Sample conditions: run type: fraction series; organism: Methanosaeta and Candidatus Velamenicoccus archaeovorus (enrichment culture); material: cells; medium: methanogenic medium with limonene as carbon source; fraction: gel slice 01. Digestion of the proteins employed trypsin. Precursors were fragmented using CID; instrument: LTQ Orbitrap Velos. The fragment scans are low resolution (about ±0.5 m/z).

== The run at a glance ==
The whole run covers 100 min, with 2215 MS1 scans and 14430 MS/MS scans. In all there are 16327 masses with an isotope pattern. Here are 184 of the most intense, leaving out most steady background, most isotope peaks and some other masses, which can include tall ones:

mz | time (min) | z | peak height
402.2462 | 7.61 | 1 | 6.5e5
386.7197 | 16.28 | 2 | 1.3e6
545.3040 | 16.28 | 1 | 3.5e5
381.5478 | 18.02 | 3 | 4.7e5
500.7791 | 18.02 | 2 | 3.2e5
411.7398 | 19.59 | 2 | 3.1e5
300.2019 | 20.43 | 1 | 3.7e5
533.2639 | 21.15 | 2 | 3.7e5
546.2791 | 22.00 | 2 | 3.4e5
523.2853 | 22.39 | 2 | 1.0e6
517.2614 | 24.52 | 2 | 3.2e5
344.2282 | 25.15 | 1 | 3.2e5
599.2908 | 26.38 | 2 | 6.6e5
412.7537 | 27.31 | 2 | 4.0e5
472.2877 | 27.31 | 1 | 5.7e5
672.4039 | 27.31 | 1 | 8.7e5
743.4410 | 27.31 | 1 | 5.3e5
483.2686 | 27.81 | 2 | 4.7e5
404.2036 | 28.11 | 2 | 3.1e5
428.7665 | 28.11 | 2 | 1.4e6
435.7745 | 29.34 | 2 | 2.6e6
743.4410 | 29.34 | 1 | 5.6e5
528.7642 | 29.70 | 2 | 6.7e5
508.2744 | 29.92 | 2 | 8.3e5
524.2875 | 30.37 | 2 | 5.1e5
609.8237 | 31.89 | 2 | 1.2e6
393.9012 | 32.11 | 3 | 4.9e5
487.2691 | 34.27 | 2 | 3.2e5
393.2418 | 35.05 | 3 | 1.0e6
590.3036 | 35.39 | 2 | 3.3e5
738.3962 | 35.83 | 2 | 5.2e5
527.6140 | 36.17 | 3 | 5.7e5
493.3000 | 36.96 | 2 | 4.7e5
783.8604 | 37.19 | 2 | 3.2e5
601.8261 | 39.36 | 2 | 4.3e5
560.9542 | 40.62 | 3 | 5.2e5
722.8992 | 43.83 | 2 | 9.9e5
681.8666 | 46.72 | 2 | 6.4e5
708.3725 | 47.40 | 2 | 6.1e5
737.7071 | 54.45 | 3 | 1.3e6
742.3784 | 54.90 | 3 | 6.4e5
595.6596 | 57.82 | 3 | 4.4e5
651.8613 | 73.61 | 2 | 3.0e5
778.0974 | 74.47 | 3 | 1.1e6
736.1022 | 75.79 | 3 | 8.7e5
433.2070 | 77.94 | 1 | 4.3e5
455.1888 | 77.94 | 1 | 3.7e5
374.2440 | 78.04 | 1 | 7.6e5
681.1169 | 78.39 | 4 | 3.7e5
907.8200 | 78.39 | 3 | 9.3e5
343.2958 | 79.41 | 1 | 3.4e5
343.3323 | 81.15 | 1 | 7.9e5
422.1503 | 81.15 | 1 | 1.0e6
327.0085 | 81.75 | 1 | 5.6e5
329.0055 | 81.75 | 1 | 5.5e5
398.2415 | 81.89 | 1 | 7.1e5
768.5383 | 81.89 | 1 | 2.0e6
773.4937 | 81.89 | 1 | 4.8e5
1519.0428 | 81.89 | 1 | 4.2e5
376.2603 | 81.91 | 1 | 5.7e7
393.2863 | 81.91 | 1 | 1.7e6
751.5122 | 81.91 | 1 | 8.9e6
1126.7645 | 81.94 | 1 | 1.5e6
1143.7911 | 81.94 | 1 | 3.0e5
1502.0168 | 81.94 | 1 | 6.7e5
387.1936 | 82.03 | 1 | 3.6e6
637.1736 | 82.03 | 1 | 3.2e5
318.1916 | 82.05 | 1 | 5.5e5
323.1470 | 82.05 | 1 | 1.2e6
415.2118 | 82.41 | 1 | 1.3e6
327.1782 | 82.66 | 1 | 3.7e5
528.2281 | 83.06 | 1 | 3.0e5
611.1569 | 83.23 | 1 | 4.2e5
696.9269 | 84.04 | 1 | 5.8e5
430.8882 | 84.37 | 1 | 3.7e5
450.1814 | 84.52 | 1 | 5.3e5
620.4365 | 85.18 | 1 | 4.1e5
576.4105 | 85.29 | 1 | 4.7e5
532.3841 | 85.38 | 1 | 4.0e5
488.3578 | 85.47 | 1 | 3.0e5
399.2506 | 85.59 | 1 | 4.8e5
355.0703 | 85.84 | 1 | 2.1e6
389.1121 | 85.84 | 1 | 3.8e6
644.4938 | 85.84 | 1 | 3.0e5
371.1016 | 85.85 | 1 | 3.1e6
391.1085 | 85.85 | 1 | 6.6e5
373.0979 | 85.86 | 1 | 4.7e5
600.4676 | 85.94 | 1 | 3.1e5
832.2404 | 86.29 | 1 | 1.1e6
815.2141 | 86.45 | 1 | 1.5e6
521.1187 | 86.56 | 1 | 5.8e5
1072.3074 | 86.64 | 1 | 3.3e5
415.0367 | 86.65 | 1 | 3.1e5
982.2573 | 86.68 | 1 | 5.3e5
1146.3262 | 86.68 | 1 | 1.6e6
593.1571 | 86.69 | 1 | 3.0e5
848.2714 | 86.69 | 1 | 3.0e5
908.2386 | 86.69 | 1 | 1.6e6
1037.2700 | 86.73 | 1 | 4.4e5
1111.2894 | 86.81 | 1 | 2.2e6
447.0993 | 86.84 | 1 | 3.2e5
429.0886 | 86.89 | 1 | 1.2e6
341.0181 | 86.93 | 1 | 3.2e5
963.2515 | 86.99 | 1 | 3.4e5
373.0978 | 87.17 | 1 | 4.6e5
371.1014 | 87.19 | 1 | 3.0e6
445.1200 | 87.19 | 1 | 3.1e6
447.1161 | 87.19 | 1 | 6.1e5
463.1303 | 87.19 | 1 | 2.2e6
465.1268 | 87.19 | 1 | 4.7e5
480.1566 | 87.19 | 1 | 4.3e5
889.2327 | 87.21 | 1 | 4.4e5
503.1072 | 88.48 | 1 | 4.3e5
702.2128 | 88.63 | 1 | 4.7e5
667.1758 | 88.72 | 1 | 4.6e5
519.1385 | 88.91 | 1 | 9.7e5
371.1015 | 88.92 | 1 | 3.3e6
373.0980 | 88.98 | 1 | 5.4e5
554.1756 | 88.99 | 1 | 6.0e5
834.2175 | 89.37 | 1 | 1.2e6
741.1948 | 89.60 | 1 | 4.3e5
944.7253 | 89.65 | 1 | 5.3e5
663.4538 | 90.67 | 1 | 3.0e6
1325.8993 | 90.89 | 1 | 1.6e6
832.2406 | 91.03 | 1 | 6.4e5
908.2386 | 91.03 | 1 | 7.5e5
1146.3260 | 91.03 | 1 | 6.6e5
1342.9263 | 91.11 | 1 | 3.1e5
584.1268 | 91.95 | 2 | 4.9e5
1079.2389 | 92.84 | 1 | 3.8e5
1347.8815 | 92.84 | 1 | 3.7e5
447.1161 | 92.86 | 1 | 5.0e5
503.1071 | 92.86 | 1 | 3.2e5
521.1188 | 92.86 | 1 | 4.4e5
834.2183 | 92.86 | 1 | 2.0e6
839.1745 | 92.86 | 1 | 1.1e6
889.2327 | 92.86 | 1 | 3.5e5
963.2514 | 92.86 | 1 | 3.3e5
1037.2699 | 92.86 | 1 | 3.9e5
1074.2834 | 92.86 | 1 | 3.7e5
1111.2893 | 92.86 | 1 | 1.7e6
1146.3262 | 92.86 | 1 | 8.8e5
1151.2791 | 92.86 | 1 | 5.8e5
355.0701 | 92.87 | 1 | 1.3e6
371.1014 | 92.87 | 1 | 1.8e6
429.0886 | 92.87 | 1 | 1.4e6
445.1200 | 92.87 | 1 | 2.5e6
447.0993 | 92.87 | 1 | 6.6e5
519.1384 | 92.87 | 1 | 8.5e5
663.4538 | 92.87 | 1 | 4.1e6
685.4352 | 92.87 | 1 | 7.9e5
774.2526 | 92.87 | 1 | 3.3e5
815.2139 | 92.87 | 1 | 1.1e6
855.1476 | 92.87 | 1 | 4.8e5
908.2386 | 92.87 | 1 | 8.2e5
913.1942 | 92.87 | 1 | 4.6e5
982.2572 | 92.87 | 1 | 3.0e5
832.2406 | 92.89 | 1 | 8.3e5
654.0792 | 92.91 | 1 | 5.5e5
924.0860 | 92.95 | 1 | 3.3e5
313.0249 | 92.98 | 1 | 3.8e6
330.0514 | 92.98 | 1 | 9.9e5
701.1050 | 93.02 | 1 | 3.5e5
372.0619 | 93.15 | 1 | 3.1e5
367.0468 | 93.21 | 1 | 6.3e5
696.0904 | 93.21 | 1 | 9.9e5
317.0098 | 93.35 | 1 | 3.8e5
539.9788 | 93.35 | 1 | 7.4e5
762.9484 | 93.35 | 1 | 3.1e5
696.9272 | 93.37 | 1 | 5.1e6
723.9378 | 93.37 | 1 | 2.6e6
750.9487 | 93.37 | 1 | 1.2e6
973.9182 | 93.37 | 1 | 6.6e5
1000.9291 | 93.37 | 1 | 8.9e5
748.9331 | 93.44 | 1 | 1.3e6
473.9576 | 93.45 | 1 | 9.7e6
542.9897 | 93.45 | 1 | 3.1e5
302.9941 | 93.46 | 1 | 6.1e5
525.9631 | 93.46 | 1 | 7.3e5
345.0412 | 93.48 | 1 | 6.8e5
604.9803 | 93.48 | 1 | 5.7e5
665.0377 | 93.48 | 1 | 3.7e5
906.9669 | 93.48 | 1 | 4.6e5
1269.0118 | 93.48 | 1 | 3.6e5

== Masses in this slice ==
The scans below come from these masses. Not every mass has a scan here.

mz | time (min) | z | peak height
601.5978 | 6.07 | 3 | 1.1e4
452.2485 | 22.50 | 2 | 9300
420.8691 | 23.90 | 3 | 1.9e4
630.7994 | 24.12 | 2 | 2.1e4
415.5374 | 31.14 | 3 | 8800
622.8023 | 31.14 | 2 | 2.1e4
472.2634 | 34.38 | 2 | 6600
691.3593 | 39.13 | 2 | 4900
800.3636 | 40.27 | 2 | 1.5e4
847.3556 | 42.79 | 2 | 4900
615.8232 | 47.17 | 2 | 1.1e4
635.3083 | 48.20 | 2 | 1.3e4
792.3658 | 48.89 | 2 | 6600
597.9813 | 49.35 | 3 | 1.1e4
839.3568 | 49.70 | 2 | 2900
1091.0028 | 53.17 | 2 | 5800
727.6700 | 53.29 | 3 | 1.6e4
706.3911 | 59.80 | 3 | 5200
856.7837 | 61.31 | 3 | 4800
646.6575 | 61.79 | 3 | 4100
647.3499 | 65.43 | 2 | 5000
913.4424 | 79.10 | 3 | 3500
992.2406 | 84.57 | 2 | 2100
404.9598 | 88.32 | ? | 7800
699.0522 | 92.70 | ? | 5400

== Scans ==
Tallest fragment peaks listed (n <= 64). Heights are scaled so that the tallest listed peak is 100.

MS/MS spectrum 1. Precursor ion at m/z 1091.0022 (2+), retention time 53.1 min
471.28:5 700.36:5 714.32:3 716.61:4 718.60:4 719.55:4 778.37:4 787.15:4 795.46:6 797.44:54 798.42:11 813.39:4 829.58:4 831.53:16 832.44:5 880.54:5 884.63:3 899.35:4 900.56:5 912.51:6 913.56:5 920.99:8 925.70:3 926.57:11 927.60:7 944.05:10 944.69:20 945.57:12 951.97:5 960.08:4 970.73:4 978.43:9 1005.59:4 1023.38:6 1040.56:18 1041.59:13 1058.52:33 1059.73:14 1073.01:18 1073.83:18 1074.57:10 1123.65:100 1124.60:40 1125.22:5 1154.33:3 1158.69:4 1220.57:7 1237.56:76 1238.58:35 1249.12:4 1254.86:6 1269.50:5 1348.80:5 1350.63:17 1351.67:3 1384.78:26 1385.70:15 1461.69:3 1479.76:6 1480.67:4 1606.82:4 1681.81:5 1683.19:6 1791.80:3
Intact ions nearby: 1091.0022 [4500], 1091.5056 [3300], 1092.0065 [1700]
Fragment annotation: 700.36 [y5], 797.44 [y6 +P], 912.51 [y7 +D], 1123.65 [y9 +PN], 1237.56 [y10 +N], 1350.63 [y11 +I], 1479.76 [y12 +E], 1681.81 [y14 +SD], 831.53 [b8], 944.69 [b9 +I], 1058.52 [b10 +N], 1269.50 [b12 +PN], 1384.78 [b13 +D], 1220.57 [y10-NH3], 1461.69 [y12-H2O], 813.39 [b8-H2O], 926.57 [b9-H2O], 1040.56 [b10-H2O], 798.42 [y6 13C], 832.44 [b8 13C], 927.60 [b9-H2O 13C], 945.57 [b9 13C], 1124.60 [y9 13C], 1238.58 [y10 13C], 1351.67 [y11 13C], 1385.70 [b13 13C], 1480.67 [y12 13C]
Best match: LIDGTSDEINPNDPENFYK
ID confidence: 90%

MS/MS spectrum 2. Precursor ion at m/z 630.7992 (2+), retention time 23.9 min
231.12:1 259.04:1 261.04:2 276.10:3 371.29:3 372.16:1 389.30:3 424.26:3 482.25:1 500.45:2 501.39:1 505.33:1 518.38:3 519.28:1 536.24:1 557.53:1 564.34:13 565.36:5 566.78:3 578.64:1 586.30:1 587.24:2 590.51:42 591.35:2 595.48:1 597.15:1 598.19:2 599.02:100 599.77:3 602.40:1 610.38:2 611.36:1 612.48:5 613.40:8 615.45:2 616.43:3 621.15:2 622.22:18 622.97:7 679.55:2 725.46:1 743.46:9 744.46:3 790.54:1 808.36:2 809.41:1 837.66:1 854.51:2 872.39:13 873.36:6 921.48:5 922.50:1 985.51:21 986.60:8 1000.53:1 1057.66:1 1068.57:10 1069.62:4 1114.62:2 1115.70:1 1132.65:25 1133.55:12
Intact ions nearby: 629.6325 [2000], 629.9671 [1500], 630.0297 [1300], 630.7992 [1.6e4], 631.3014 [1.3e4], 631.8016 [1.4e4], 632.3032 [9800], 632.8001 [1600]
Fragment annotation: 424.26 [y4], 743.46 [y7 +DGM[Oxidation]], 872.39 [y8 +E], 985.51 [y9 +I], 1132.65 [y10 +F], 566.78 [y10(2+)], 276.10 [b2 +KF], 389.30 [b3 +I], 518.38 [b4 +E], 1000.53 [b8], 854.51 [y8-H2O], 371.29 [b3-H2O], 500.45 [b4-H2O], 616.43 [b5-NH3], 519.28 [b4 13C], 744.46 [y7 13C], 873.36 [y8 13C], 986.60 [y9 13C], 1133.55 [y10 13C]
Best match: KFIEDGM[Oxidation]YGGK
ID confidence: 99%

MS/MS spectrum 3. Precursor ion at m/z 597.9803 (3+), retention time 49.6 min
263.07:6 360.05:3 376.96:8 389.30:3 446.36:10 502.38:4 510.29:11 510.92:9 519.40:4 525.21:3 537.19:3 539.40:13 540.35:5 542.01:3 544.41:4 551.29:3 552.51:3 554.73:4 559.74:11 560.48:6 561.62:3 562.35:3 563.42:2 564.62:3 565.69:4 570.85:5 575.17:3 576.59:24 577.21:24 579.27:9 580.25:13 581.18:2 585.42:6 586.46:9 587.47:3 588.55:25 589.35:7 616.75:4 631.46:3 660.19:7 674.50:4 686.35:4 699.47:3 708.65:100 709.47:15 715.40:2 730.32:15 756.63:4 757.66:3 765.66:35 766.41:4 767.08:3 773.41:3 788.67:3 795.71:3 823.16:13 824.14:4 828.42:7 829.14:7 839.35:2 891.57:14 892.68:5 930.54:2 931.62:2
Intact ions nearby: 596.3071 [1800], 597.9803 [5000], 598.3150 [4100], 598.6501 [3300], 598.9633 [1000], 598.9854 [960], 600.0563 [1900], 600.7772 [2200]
Fragment annotation: 389.30 [y3 +ITR], 502.38 [y4 +L], 631.46 [y5 +E], 891.57 [y7 +PY], 446.36 [y7(2+)], 510.29 [y8(2+) +K], 559.74 [y9(2+) +V], 708.65 [y12(2+) +PSI], 765.66 [y13(2+) +N], 823.16 [y14(2+) +D], 263.07 [b2 +M[Oxidation]D], 376.96 [b3 +N], 773.41 [b7], 892.68 [y7 13C]
Best match: M[Oxidation]DNPSIVKPYELITR
ID confidence: 99%

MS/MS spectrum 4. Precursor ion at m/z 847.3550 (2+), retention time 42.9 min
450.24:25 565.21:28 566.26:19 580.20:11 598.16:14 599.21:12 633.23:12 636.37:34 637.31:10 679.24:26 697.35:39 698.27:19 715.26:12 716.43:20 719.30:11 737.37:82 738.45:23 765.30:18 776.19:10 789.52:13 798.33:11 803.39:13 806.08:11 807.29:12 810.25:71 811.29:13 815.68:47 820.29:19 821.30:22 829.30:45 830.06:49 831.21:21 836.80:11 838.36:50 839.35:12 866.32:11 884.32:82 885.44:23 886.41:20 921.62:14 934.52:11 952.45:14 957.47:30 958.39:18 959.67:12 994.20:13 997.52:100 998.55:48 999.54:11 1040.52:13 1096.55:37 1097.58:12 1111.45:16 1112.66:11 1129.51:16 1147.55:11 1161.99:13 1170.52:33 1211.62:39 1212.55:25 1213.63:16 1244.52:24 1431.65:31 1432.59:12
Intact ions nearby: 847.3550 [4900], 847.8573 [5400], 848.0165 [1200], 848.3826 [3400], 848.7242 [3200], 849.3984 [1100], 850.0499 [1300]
Fragment annotation: 450.24 [y4], 565.21 [y5 +D], 636.37 [y6 +A], 737.37 [y7 +T], 884.32 [y8 +M[Oxidation]], 997.52 [y9 +L], 1096.55 [y10 +V], 1211.62 [y11 +D], 1431.65 [y13 +GY], 716.43 [y13(2+)], 598.16 [b5], 697.35 [b6 +V], 810.25 [b7 +L], 957.47 [b8 +M[Oxidation]], 1129.51 [b10 +TA], 1244.52 [b11 +D], 580.20 [b5-H2O], 679.24 [b6-H2O], 1040.52 [b9-H2O], 1111.45 [b10-H2O], 838.36 [parent-H2O(2+)], 637.31 [y6 13C], 698.27 [b6 13C], 738.45 [y7 13C], 811.29 [b7 13C], 885.44 [y8 13C], 958.39 [b8 13C], 998.55 [y9 13C], 1097.58 [y10 13C], 1212.55 [y11 13C]
Best match: DM[Oxidation]GYDVLM[Oxidation]TADSTSR
ID confidence: 99%

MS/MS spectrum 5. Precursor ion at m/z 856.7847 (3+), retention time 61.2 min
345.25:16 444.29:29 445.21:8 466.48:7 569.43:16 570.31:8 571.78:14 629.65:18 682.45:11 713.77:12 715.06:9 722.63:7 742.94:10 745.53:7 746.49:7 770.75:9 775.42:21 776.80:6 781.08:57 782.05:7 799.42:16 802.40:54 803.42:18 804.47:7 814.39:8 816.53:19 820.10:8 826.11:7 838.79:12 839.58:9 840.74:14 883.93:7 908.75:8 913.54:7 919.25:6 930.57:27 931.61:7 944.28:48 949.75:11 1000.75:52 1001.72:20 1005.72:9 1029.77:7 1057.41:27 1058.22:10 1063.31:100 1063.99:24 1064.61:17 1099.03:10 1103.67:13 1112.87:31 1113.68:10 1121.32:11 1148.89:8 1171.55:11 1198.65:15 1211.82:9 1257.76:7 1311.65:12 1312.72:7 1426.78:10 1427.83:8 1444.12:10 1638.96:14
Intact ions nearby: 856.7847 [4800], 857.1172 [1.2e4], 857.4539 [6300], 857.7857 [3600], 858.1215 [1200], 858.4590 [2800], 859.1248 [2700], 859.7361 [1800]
Fragment annotation: 345.25 [y3 +PTK], 444.29 [y4 +V], 745.53 [y7 +GED], 802.40 [y8 +G], 930.57 [y9 +K], 1029.77 [y10 +V], 571.78 [y11(2+) +L], 1257.76 [y12 +D], 629.65 [y12(2+)], 722.63 [y14(2+) +AD], 908.75 [y17(2+) +DKE], 944.28 [y18(2+) +A], 1000.75 [y19(2+) +I], 1057.41 [y20(2+) +L], 1121.32 [y21(2+) +Q], 781.08 [y22(3+) +V], 569.43 [b5], 682.45 [b6 +I], 1311.65 [b12], 1426.78 [b13 +D], 770.75 [b14(2+) +L], 1638.96 [b15 +V], 820.10 [b15(2+)], 883.93 [b16(2+) +K], 1005.72 [b19(2+) +GGE], 1063.31 [b20(2+) +D], 1112.87 [b21(2+) +V], 1211.82 [b23(2+) +PT], 913.54 [y9-NH3], 1103.67 [b21-H2O(2+)], 445.21 [y4 13C], 570.31 [b5 13C], 803.42 [y8 13C], 931.61 [y9 13C], 1312.72 [b12 13C], 1427.83 [b13 13C]
Best match: LDVQLIADKEADDLVKGGEDVPTK
ID confidence: 99%

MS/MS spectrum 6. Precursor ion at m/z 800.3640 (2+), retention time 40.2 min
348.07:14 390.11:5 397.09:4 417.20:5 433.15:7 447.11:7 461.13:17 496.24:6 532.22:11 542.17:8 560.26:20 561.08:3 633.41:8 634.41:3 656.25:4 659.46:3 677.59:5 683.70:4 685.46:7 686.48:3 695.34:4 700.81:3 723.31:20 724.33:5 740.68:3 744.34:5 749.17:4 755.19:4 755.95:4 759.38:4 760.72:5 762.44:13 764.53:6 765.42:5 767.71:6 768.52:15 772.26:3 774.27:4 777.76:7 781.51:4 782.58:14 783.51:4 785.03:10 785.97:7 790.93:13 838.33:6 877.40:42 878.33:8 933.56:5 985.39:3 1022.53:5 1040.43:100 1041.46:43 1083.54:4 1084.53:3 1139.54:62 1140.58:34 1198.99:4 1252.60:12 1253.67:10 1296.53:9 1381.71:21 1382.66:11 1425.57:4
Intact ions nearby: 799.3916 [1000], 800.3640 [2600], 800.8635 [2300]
Fragment annotation: 417.20 [y3 +LER], 633.41 [y5 +DT], 762.44 [y6 +E], 877.40 [y7 +D], 1040.43 [y8 +Y], 1139.54 [y9 +V], 1252.60 [y10 +I], 1381.71 [y11 +E], 348.07 [b3 +AM[Oxidation]E], 461.13 [b4 +I], 560.26 [b5 +V], 723.31 [b6 +Y], 838.33 [b7 +D], 1296.53 [b11], 1425.57 [b12 +E], 744.34 [y6-H2O], 542.17 [b5-H2O], 433.15 [a4], 532.22 [a5], 695.34 [a6], 561.08 [b5 13C], 634.41 [y5 13C], 724.33 [b6 13C], 878.33 [y7 13C], 1041.46 [y8 13C], 1140.58 [y9 13C], 1253.67 [y10 13C], 1382.66 [y11 13C]
Best match: AM[Oxidation]EIVYDEDTLER
ID confidence: 98%

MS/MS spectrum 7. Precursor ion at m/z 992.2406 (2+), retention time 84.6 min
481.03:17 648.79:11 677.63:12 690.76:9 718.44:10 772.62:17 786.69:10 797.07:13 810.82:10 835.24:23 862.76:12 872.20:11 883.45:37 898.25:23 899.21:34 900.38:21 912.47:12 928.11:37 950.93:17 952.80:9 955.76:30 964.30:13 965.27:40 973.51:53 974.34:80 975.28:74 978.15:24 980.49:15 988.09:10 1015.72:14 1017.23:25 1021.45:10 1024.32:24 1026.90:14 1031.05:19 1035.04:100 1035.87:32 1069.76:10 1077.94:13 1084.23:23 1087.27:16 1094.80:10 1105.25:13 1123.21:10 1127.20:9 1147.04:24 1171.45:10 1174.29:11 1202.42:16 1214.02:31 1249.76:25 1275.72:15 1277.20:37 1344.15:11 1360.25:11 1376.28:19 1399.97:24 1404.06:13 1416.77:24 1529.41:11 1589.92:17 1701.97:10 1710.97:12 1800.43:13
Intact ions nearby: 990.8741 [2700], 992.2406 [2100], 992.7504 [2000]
Fragment annotation: none
Best match: unidentified

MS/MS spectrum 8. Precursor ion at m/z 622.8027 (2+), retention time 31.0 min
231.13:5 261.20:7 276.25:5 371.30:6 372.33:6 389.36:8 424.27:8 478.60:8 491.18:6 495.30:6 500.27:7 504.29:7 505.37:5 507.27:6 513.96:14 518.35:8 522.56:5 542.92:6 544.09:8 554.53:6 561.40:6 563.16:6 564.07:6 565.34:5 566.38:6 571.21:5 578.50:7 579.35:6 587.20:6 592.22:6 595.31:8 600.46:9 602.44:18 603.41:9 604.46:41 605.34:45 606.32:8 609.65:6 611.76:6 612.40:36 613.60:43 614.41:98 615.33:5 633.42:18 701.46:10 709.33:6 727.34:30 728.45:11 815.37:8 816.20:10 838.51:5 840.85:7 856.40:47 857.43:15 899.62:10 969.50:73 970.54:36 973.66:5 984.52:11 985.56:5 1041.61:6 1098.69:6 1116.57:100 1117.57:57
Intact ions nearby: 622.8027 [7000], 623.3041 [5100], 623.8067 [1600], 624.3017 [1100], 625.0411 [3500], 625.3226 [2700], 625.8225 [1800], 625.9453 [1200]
Compared with scan 2, this peptide measures about 15.99 Da lighter. Recurring here: that scan's b2, b3, b4 and y4. Shifted by that mass: that scan's b8 to 984.52, y7 to 727.34, y8 to 856.40, y9 to 969.50, y10 to 1116.57.
Fragment annotation: 261.20 [y3 +GGK], 424.27 [y4 +Y], 612.40 [y6 +GM], 727.34 [y7 +D], 856.40 [y8 +E], 969.50 [y9 +I], 1116.57 [y10 +F], 276.25 [b2 +KF], 389.36 [b3 +I], 518.35 [b4 +E], 633.42 [b5 +D], 984.52 [b8 +GMY], 1041.61 [b9 +G], 595.31 [y6-NH3], 709.33 [y7-H2O], 371.30 [b3-H2O], 500.27 [b4-H2O], 613.60 [parent-H2O(2+)], 728.45 [y7 13C], 857.43 [y8 13C], 970.54 [y9 13C], 985.56 [b8 13C], 1117.57 [y10 13C]
Best match: KFIEDGMYGGK
ID confidence: 99%

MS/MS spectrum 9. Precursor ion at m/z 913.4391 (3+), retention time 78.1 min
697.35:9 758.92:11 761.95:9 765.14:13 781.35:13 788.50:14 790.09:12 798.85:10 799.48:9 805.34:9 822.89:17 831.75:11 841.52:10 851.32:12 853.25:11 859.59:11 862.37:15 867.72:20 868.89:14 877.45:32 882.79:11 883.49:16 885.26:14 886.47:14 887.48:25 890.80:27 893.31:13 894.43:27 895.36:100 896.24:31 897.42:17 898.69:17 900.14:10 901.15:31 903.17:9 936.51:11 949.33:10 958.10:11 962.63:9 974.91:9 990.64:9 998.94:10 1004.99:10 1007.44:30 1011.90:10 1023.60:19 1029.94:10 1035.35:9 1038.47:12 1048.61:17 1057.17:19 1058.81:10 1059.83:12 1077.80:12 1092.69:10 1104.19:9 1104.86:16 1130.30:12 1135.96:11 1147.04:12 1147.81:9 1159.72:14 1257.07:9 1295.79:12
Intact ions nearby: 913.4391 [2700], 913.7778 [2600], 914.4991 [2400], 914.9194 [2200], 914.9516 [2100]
Fragment annotation: none
Best match: no confident match

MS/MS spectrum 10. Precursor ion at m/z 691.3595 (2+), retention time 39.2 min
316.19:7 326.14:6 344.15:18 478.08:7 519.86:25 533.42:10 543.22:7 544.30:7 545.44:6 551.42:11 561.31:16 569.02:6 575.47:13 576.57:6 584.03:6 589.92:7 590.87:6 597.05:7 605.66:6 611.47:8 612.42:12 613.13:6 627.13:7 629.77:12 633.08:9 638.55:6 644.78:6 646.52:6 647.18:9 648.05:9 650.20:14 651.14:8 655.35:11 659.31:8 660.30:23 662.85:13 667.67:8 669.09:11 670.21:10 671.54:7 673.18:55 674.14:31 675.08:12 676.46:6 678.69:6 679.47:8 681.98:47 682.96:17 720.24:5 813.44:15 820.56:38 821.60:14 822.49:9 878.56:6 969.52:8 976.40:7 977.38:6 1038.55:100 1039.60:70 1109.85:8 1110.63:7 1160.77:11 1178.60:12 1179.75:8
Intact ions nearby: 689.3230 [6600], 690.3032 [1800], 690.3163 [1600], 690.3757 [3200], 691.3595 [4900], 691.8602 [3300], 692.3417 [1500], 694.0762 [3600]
Fragment annotation: 551.42 [y5], 813.44 [y7 +YV], 1038.55 [y9 +PQ], 519.86 [y9(2+)], 612.42 [y11(2+) +NA], 662.85 [y12(2+) +T], 344.15 [b4], 1178.60 [b11], 326.14 [b4-H2O], 976.40 [b9-H2O], 316.19 [a4], 681.98 [parent-H2O(2+)], 1039.60 [y9 13C], 1179.75 [b11 13C]
Best match: GTNAPQYVYALGK
ID confidence: 99%

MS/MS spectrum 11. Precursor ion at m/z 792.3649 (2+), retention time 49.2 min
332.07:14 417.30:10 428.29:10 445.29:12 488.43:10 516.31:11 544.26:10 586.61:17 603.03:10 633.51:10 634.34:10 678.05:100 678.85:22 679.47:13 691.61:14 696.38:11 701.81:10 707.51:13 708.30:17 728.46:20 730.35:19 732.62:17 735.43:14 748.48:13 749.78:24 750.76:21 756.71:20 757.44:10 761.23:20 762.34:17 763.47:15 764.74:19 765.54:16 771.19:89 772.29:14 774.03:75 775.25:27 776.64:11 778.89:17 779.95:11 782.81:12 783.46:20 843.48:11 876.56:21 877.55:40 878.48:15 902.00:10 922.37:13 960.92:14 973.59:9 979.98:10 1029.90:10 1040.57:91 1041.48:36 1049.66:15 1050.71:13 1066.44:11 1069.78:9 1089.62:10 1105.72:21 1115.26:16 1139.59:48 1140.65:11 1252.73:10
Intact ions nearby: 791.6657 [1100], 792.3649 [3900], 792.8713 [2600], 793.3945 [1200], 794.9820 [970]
Relative to scan 6, this peptide measures about 16.00 Da lighter. Recurring here: that scan's y3, y5, y7, y8, y9 and y10. Moved by the same mass: that scan's b3 to 332.07, b4 to 445.29, b5 to 544.26, b6 to 707.51.
Fragment annotation: 417.30 [y3 +LER], 633.51 [y5 +DT], 877.55 [y7 +DE], 1040.57 [y8 +Y], 1139.59 [y9 +V], 1252.73 [y10 +I], 691.61 [y11(2+) +E], 332.07 [b3 +AME], 445.29 [b4 +I], 544.26 [b5 +V], 707.51 [b6 +Y], 1066.44 [b9 +DED], 516.31 [a5], 783.46 [parent-H2O(2+)], 878.48 [y7 13C], 1041.48 [y8 13C], 1140.65 [y9 13C]
Best match: AMEIVYDEDTLER
ID confidence: 99%

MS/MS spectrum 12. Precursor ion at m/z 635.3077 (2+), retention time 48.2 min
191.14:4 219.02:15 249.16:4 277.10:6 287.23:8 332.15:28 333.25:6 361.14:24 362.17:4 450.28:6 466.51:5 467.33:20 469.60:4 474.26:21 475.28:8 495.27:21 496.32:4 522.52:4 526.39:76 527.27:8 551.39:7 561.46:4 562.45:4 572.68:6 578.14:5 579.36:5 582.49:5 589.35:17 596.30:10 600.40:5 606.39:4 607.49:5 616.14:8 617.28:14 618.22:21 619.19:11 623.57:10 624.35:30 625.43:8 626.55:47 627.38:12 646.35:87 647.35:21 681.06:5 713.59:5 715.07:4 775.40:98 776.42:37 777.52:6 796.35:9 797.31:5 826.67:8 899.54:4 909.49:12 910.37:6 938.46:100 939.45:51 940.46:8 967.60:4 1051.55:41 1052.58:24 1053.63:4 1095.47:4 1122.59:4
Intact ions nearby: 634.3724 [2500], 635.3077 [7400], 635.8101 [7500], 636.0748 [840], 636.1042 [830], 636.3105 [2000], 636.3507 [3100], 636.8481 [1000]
Fragment annotation: 361.14 [y3 +GER], 474.26 [y4 +L], 589.35 [y5 +D], 646.35 [y6 +G], 775.40 [y7 +E], 938.46 [y8 +Y], 1051.55 [y9 +L], 526.39 [y9(2+)], 1122.59 [y10 +A], 219.02 [b2 +FA], 332.15 [b3 +L], 495.27 [b4 +Y], 624.35 [b5 +E], 796.35 [b7 +GD], 909.49 [b8 +L], 1095.47 [b10 +GE], 287.23 [y2-NH3], 606.39 [b5-H2O], 191.14 [a2], 467.33 [a4], 596.30 [a5], 626.55 [parent-H2O(2+)], 362.17 [y3 13C], 475.28 [y4 13C], 496.32 [b4 13C], 625.43 [b5 13C], 647.35 [y6 13C], 776.42 [y7 13C], 797.31 [b7 13C], 910.37 [b8 13C], 939.45 [y8 13C], 1052.58 [y9 13C]
Best match: FALYEGDLGER
ID confidence: 99%

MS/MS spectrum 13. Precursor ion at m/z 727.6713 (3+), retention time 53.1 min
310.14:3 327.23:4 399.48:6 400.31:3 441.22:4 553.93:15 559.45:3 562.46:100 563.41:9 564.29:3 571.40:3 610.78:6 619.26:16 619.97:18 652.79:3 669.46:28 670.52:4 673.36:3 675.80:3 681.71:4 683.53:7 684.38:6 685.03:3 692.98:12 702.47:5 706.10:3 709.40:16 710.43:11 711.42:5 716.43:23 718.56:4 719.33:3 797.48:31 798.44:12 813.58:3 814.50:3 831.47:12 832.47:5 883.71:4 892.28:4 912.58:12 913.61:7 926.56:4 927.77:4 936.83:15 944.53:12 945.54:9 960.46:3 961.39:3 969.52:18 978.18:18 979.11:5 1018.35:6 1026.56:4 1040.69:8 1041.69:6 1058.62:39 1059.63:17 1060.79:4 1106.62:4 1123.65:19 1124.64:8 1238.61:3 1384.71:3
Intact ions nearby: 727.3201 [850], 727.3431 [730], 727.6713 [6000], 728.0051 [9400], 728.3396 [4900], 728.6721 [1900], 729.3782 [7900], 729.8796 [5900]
Same neutral mass as scan 1, at another charge and at about the same time. The peaks in common include that scan's b8, b9, b10, b13, y6, y7 and y9.
Fragment annotation: 310.14 [y2 +YK], 571.40 [y4 +NF], 797.48 [y6 +PE], 912.58 [y7 +D], 1026.56 [y8 +N], 1123.65 [y9 +P], 562.46 [y9(2+)], 619.26 [y10(2+) +N], 978.18 [y17(2+)], 702.47 [b7], 831.47 [b8 +E], 944.53 [b9 +I], 1058.62 [b10 +N], 1384.71 [b13 +PND], 692.98 [b13(2+)], 936.83 [b17(2+)], 1106.62 [y9-NH3], 926.56 [b9-H2O], 798.44 [y6 13C], 913.61 [y7 13C], 945.54 [b9 13C], 1059.63 [b10 13C], 1124.64 [y9 13C]
Best match: LIDGTSDEINPNDPENFYK
ID confidence: 99%

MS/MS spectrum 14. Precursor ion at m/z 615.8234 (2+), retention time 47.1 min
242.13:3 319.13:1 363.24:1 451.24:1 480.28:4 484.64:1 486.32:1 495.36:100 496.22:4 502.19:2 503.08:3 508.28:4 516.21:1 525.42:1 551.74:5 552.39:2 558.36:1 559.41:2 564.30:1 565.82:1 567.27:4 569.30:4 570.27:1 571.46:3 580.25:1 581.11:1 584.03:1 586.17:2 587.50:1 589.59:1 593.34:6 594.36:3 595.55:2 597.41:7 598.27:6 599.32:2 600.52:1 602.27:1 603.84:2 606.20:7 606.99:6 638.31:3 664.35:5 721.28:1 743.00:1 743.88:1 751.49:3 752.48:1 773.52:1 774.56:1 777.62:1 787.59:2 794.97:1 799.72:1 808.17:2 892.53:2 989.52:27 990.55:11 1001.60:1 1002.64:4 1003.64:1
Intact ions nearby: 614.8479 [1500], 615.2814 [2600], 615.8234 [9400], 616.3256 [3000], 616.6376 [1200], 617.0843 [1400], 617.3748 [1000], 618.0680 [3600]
Fragment annotation: 480.28 [y4], 593.34 [y5 +L], 664.35 [y6 +A], 892.53 [y8 +DL], 989.52 [y9 +P], 495.36 [y9(2+)], 551.74 [y10(2+) +I], 242.13 [b3 +AGI], 567.27 [b6 +PDL], 638.31 [b7 +A], 751.49 [b8 +L], 594.36 [y5 13C], 752.48 [b8 13C], 990.55 [y9 13C]
Best match: AGIPDLALDM[Oxidation]AK
ID confidence: 99%

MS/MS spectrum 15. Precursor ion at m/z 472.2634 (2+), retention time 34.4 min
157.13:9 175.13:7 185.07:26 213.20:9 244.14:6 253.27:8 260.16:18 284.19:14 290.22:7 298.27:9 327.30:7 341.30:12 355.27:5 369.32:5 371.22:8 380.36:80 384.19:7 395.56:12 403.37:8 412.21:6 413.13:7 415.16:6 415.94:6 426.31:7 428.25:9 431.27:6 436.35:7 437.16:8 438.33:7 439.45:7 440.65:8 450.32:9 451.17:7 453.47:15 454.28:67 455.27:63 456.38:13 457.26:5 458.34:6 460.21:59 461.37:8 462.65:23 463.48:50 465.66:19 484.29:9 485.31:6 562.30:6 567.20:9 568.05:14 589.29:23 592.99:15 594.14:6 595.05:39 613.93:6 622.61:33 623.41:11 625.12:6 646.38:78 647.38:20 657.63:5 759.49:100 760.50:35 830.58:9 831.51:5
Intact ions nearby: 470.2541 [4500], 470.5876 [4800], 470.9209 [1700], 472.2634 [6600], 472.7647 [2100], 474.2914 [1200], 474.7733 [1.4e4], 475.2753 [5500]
Fragment annotation: 175.13 [y1 +R], 290.22 [y2 +D], 403.37 [y3 +I], 460.21 [y4 +G], 589.29 [y5 +E], 646.38 [y6 +G], 759.49 [y7 +L], 380.36 [y7(2+)], 830.58 [y8 +A], 185.07 [b2 +LA], 298.27 [b3 +L], 355.27 [b4 +G], 484.29 [b5 +E], 157.13 [a2 or y1-H2O], 463.48 [parent-H2O(2+)], 461.37 [y4 13C], 647.38 [y6 13C], 760.50 [y7 13C], 831.51 [y8 13C]
Best match: LALGEGIDR
ID confidence: 99%

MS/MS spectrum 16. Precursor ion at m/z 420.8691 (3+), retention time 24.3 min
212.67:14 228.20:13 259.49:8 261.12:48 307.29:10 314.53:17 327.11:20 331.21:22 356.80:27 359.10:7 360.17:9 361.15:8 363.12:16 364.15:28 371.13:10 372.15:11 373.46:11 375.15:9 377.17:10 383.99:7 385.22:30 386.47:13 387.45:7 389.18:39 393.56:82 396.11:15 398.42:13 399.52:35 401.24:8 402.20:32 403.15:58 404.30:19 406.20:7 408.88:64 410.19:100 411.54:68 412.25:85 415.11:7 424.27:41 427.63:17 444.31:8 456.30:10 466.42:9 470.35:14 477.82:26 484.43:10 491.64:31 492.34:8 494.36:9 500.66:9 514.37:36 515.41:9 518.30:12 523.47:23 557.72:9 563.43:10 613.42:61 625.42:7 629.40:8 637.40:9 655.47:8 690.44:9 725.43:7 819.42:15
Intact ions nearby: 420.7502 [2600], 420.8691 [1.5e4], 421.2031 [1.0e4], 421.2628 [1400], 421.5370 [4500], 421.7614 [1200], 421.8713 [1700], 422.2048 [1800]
The same neutral mass as scan 2, in a different charge state and at about the same time. The peaks in common include scan 2's b3, b4 and y4.
Fragment annotation: 261.12 [y3 +GGK], 424.27 [y4 +Y], 314.53 [y6(2+) +GM[Oxidation]], 389.18 [b3 +KFI], 518.30 [b4 +E], 690.44 [b6 +DG], 500.66 [b8(2+) +M[Oxidation]Y], 406.20 [y4-H2O], 371.13 [b3-H2O], 372.15 [y7(2+) or b3-NH3], 557.72 [b10(2+) or y10-H2O(2+)], 415.11 [parent-H2O(3+)]
Best match: KFIEDGM[Oxidation]YGGK
ID confidence: 99%

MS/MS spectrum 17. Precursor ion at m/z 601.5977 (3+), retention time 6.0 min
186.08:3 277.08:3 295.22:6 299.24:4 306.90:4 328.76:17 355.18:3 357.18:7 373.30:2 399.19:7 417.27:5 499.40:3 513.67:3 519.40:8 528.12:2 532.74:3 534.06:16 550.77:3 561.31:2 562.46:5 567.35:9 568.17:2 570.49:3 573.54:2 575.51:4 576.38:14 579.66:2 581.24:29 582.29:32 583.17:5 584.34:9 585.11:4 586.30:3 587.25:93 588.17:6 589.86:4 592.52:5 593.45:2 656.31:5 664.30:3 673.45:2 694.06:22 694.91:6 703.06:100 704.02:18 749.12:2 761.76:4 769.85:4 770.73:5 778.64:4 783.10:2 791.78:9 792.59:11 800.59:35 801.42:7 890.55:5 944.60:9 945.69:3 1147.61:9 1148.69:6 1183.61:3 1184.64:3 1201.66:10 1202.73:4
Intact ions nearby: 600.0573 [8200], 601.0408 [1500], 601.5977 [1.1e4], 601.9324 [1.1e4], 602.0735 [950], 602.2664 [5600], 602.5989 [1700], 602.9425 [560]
Fragment annotation: none
Best match: unknown

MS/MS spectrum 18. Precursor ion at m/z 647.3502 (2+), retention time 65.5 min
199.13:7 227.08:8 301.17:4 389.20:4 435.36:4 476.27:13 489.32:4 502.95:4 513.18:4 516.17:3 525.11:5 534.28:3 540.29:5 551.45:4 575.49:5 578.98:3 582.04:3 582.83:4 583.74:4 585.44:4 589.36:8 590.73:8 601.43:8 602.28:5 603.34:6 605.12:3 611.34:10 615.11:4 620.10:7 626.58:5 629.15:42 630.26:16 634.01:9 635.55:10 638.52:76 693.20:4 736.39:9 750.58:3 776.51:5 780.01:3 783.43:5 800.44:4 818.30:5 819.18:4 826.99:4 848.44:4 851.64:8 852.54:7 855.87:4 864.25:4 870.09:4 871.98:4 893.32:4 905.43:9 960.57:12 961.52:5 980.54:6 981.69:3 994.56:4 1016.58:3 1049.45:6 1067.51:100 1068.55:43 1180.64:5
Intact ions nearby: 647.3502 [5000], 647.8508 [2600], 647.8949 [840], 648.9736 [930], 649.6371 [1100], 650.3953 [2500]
Fragment annotation: 389.20 [y3 +ELK], 476.27 [y4 +S], 589.36 [y5 +L], 736.39 [y6 +F], 980.54 [y8 +ED], 1067.51 [y9 +S], 534.28 [y9(2+)], 1180.64 [y10 +L], 227.08 [b2 +IL], 905.43 [b8], 1049.45 [y9-H2O], 540.29 [b5-H2O], 800.44 [b7-H2O], 199.13 [a2], 638.52 [parent-H2O(2+)], 981.69 [y8 13C], 1068.55 [y9 13C]
Best match: ILSEDFLSELK
ID confidence: 99%

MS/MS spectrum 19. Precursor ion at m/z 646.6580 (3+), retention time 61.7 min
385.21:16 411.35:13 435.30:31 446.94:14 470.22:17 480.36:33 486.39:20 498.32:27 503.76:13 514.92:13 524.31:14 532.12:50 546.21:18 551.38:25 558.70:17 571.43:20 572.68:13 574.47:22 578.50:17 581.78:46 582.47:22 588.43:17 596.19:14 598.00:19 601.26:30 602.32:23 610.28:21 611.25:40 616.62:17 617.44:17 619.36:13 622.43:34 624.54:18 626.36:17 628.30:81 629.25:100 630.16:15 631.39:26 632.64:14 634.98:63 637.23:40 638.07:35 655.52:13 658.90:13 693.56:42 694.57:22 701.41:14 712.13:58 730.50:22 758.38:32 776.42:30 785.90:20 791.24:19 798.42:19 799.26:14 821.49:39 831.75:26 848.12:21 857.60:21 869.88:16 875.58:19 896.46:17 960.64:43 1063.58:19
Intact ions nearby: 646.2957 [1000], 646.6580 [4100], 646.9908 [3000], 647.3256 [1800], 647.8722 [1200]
Fragment annotation: 480.36 [y4], 551.38 [y5 +A], 622.43 [y6 +A], 693.56 [y7 +A], 821.49 [y8 +Q], 446.94 [y9(2+) +A], 503.76 [y10(2+) +N], 1063.58 [y11 +G], 532.12 [y11(2+)], 581.78 [y12(2+) +V], 655.52 [y13(2+) +F], 712.13 [y14(2+) +L], 629.25 [b6], 776.42 [b7 +F], 875.58 [b8 +V], 658.90 [b13(2+)], 758.38 [b16(2+) +AAG], 385.21 [b4-H2O], 498.32 [b5-H2O], 630.16 [b6 13C]
Best match: EASDILFVGNAQAAAGFEK
ID confidence: 99%

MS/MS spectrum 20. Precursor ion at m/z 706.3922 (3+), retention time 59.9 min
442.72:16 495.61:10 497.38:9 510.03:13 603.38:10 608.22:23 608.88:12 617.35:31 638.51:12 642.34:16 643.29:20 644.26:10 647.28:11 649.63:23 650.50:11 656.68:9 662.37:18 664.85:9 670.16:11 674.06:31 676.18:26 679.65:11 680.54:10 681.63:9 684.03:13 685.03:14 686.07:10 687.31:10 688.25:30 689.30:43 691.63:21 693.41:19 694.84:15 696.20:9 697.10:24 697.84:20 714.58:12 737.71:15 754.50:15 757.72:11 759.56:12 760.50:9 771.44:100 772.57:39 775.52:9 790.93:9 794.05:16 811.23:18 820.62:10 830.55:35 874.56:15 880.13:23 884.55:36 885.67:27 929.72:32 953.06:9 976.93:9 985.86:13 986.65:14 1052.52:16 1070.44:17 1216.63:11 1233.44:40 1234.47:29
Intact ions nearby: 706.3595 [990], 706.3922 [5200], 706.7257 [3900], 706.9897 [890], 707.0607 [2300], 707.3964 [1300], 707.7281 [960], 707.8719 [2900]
Fragment annotation: 643.29 [y6], 771.44 [y8 +GA], 884.55 [y9 +I], 811.23 [y16(2+)], 953.06 [y19(2+) +GNI], 497.38 [b5], 1070.44 [b11], 1233.44 [b12 +Y], 617.35 [b12(2+)], 674.06 [b13(2+) +I], 737.71 [b15(2+) +GA], 830.55 [b17(2+) +NA], 880.13 [b18(2+) +V], 929.72 [b19(2+) +V], 985.86 [b20(2+) +L], 644.26 [y6 13C], 772.57 [y8 13C], 1234.47 [b12 13C]
Best match: VLGNITVGDNSYIGANAVVLK
ID confidence: 99%

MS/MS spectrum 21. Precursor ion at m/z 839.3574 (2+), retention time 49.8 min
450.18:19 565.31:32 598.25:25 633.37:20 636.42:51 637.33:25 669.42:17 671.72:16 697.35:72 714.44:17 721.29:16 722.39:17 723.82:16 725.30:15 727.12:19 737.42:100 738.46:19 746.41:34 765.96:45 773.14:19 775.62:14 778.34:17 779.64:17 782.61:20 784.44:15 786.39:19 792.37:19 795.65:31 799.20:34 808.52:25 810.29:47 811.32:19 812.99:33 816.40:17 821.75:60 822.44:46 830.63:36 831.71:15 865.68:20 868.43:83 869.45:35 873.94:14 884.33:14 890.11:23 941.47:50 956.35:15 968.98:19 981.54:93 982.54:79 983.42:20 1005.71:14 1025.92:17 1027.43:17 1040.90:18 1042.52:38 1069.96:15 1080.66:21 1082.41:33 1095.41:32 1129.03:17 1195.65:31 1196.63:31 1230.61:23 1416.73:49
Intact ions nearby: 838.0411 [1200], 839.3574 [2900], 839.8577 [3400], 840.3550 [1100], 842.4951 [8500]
Compared with scan 4, the neutral mass is about 16.00 Da lighter. Recurring here: that scan's b5, b6, b7, y4, y5, y6 and y7. Moved by the same mass: that scan's b8 to 941.47, y8 to 868.43, y9 to 981.54, y10 to 1080.66, y11 to 1195.65.
Fragment annotation: 450.18 [y4], 565.31 [y5 +D], 636.42 [y6 +A], 737.42 [y7 +T], 868.43 [y8 +M], 981.54 [y9 +L], 1080.66 [y10 +V], 1195.65 [y11 +D], 598.25 [b5], 697.35 [b6 +V], 810.29 [b7 +L], 941.47 [b8 +M], 1042.52 [b9 +T], 1416.73 [b13], 792.37 [b7-H2O], 669.42 [a6], 830.63 [parent-H2O(2+)], 637.33 [y6 13C], 738.46 [y7 13C], 811.32 [b7 13C], 869.45 [y8 13C]
Best match: DM[Oxidation]GYDVLMTADSTSR
ID confidence: 99%

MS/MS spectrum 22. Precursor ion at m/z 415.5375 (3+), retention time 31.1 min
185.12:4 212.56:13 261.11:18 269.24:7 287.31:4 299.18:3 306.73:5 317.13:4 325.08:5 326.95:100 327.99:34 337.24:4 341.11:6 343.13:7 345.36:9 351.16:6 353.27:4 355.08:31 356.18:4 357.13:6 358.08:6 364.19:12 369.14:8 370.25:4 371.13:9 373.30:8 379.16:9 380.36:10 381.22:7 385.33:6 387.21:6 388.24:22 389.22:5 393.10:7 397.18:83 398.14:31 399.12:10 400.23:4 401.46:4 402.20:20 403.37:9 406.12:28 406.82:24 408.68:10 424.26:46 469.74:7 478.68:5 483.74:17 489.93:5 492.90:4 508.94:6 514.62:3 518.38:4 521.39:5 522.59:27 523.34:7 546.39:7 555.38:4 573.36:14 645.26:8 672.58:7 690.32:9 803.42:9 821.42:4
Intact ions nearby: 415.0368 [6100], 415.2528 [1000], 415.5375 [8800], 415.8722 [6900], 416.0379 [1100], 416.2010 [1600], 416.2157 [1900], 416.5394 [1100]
The same neutral mass as scan 8, at another charge and at about the same time. The peaks in common include scan 8's b4, y3 and y4.
Fragment annotation: 261.11 [y3 +GGK], 424.26 [y4 +Y], 212.56 [y4(2+)], 555.38 [y5 +M], 306.73 [y6(2+) +G], 364.19 [y7(2+) +D], 518.38 [b4], 317.13 [b5(2+) +D], 690.32 [b6 +G], 821.42 [b7 +M], 492.90 [b8(2+) +Y], 521.39 [b9(2+) +G], 406.12 [y4-H2O], 355.08 [y7-H2O(2+)], 371.13 [b3-H2O], 803.42 [b7-H2O], 402.20 [b7-H2O(2+)], 483.74 [b8-H2O(2+)]
Best match: KFIEDGMYGGK
ID confidence: 99%

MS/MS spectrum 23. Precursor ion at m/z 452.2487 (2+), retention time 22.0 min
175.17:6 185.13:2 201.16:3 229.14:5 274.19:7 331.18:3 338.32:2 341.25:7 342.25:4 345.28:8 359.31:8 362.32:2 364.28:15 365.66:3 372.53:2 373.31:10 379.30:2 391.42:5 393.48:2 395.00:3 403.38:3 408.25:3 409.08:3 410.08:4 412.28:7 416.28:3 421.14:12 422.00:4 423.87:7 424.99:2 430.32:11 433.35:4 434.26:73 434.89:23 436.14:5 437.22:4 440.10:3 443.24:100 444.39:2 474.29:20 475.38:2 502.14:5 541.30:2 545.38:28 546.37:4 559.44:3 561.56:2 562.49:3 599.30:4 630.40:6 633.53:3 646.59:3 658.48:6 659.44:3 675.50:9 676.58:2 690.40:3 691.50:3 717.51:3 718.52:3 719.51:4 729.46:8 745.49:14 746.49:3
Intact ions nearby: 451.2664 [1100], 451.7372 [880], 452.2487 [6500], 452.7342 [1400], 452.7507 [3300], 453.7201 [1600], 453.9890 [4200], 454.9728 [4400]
Fragment annotation: 175.17 [y1 +R], 274.19 [y2 +V], 345.28 [y3 +A], 474.29 [y4 +E], 545.38 [y5 +A], 658.48 [y6 +L], 745.49 [y7 +S], 373.31 [y7(2+)], 359.31 [b4], 430.32 [b5 +A], 559.44 [b6 +E], 630.40 [b7 +A], 729.46 [b8 +V], 364.28 [y7-H2O(2+)], 341.25 [b4-H2O], 412.28 [b5-H2O], 541.30 [b6-H2O], 443.24 [parent-H2O(2+)], 475.38 [y4 13C], 546.37 [y5 13C], 659.44 [y6 13C], 746.49 [y7 13C]
Best match: GTSLAEAVR
ID confidence: 99%

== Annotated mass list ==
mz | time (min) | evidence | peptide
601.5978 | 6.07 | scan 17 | not assigned
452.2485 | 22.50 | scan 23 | GTSLAEAVR
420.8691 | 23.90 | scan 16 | KFIEDGM[Oxidation]YGGK
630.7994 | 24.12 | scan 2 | KFIEDGM[Oxidation]YGGK
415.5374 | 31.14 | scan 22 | KFIEDGMYGGK
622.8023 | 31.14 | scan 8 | KFIEDGMYGGK
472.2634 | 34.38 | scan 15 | LALGEGIDR
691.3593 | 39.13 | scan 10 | GTNAPQYVYALGK
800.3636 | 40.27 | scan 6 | AM[Oxidation]EIVYDEDTLER
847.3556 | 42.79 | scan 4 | DM[Oxidation]GYDVLM[Oxidation]TADSTSR
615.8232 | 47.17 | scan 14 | AGIPDLALDM[Oxidation]AK
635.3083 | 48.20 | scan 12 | FALYEGDLGER
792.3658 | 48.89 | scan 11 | AMEIVYDEDTLER
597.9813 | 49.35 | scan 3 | M[Oxidation]DNPSIVKPYELITR
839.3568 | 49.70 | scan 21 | DM[Oxidation]GYDVLMTADSTSR
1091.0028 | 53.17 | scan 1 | LIDGTSDEINPNDPENFYK
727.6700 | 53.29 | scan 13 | LIDGTSDEINPNDPENFYK
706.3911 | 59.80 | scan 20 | VLGNITVGDNSYIGANAVVLK
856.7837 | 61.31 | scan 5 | LDVQLIADKEADDLVKGGEDVPTK
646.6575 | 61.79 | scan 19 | EASDILFVGNAQAAAGFEK
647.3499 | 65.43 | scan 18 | ILSEDFLSELK
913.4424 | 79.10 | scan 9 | not assigned
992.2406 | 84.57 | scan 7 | not assigned
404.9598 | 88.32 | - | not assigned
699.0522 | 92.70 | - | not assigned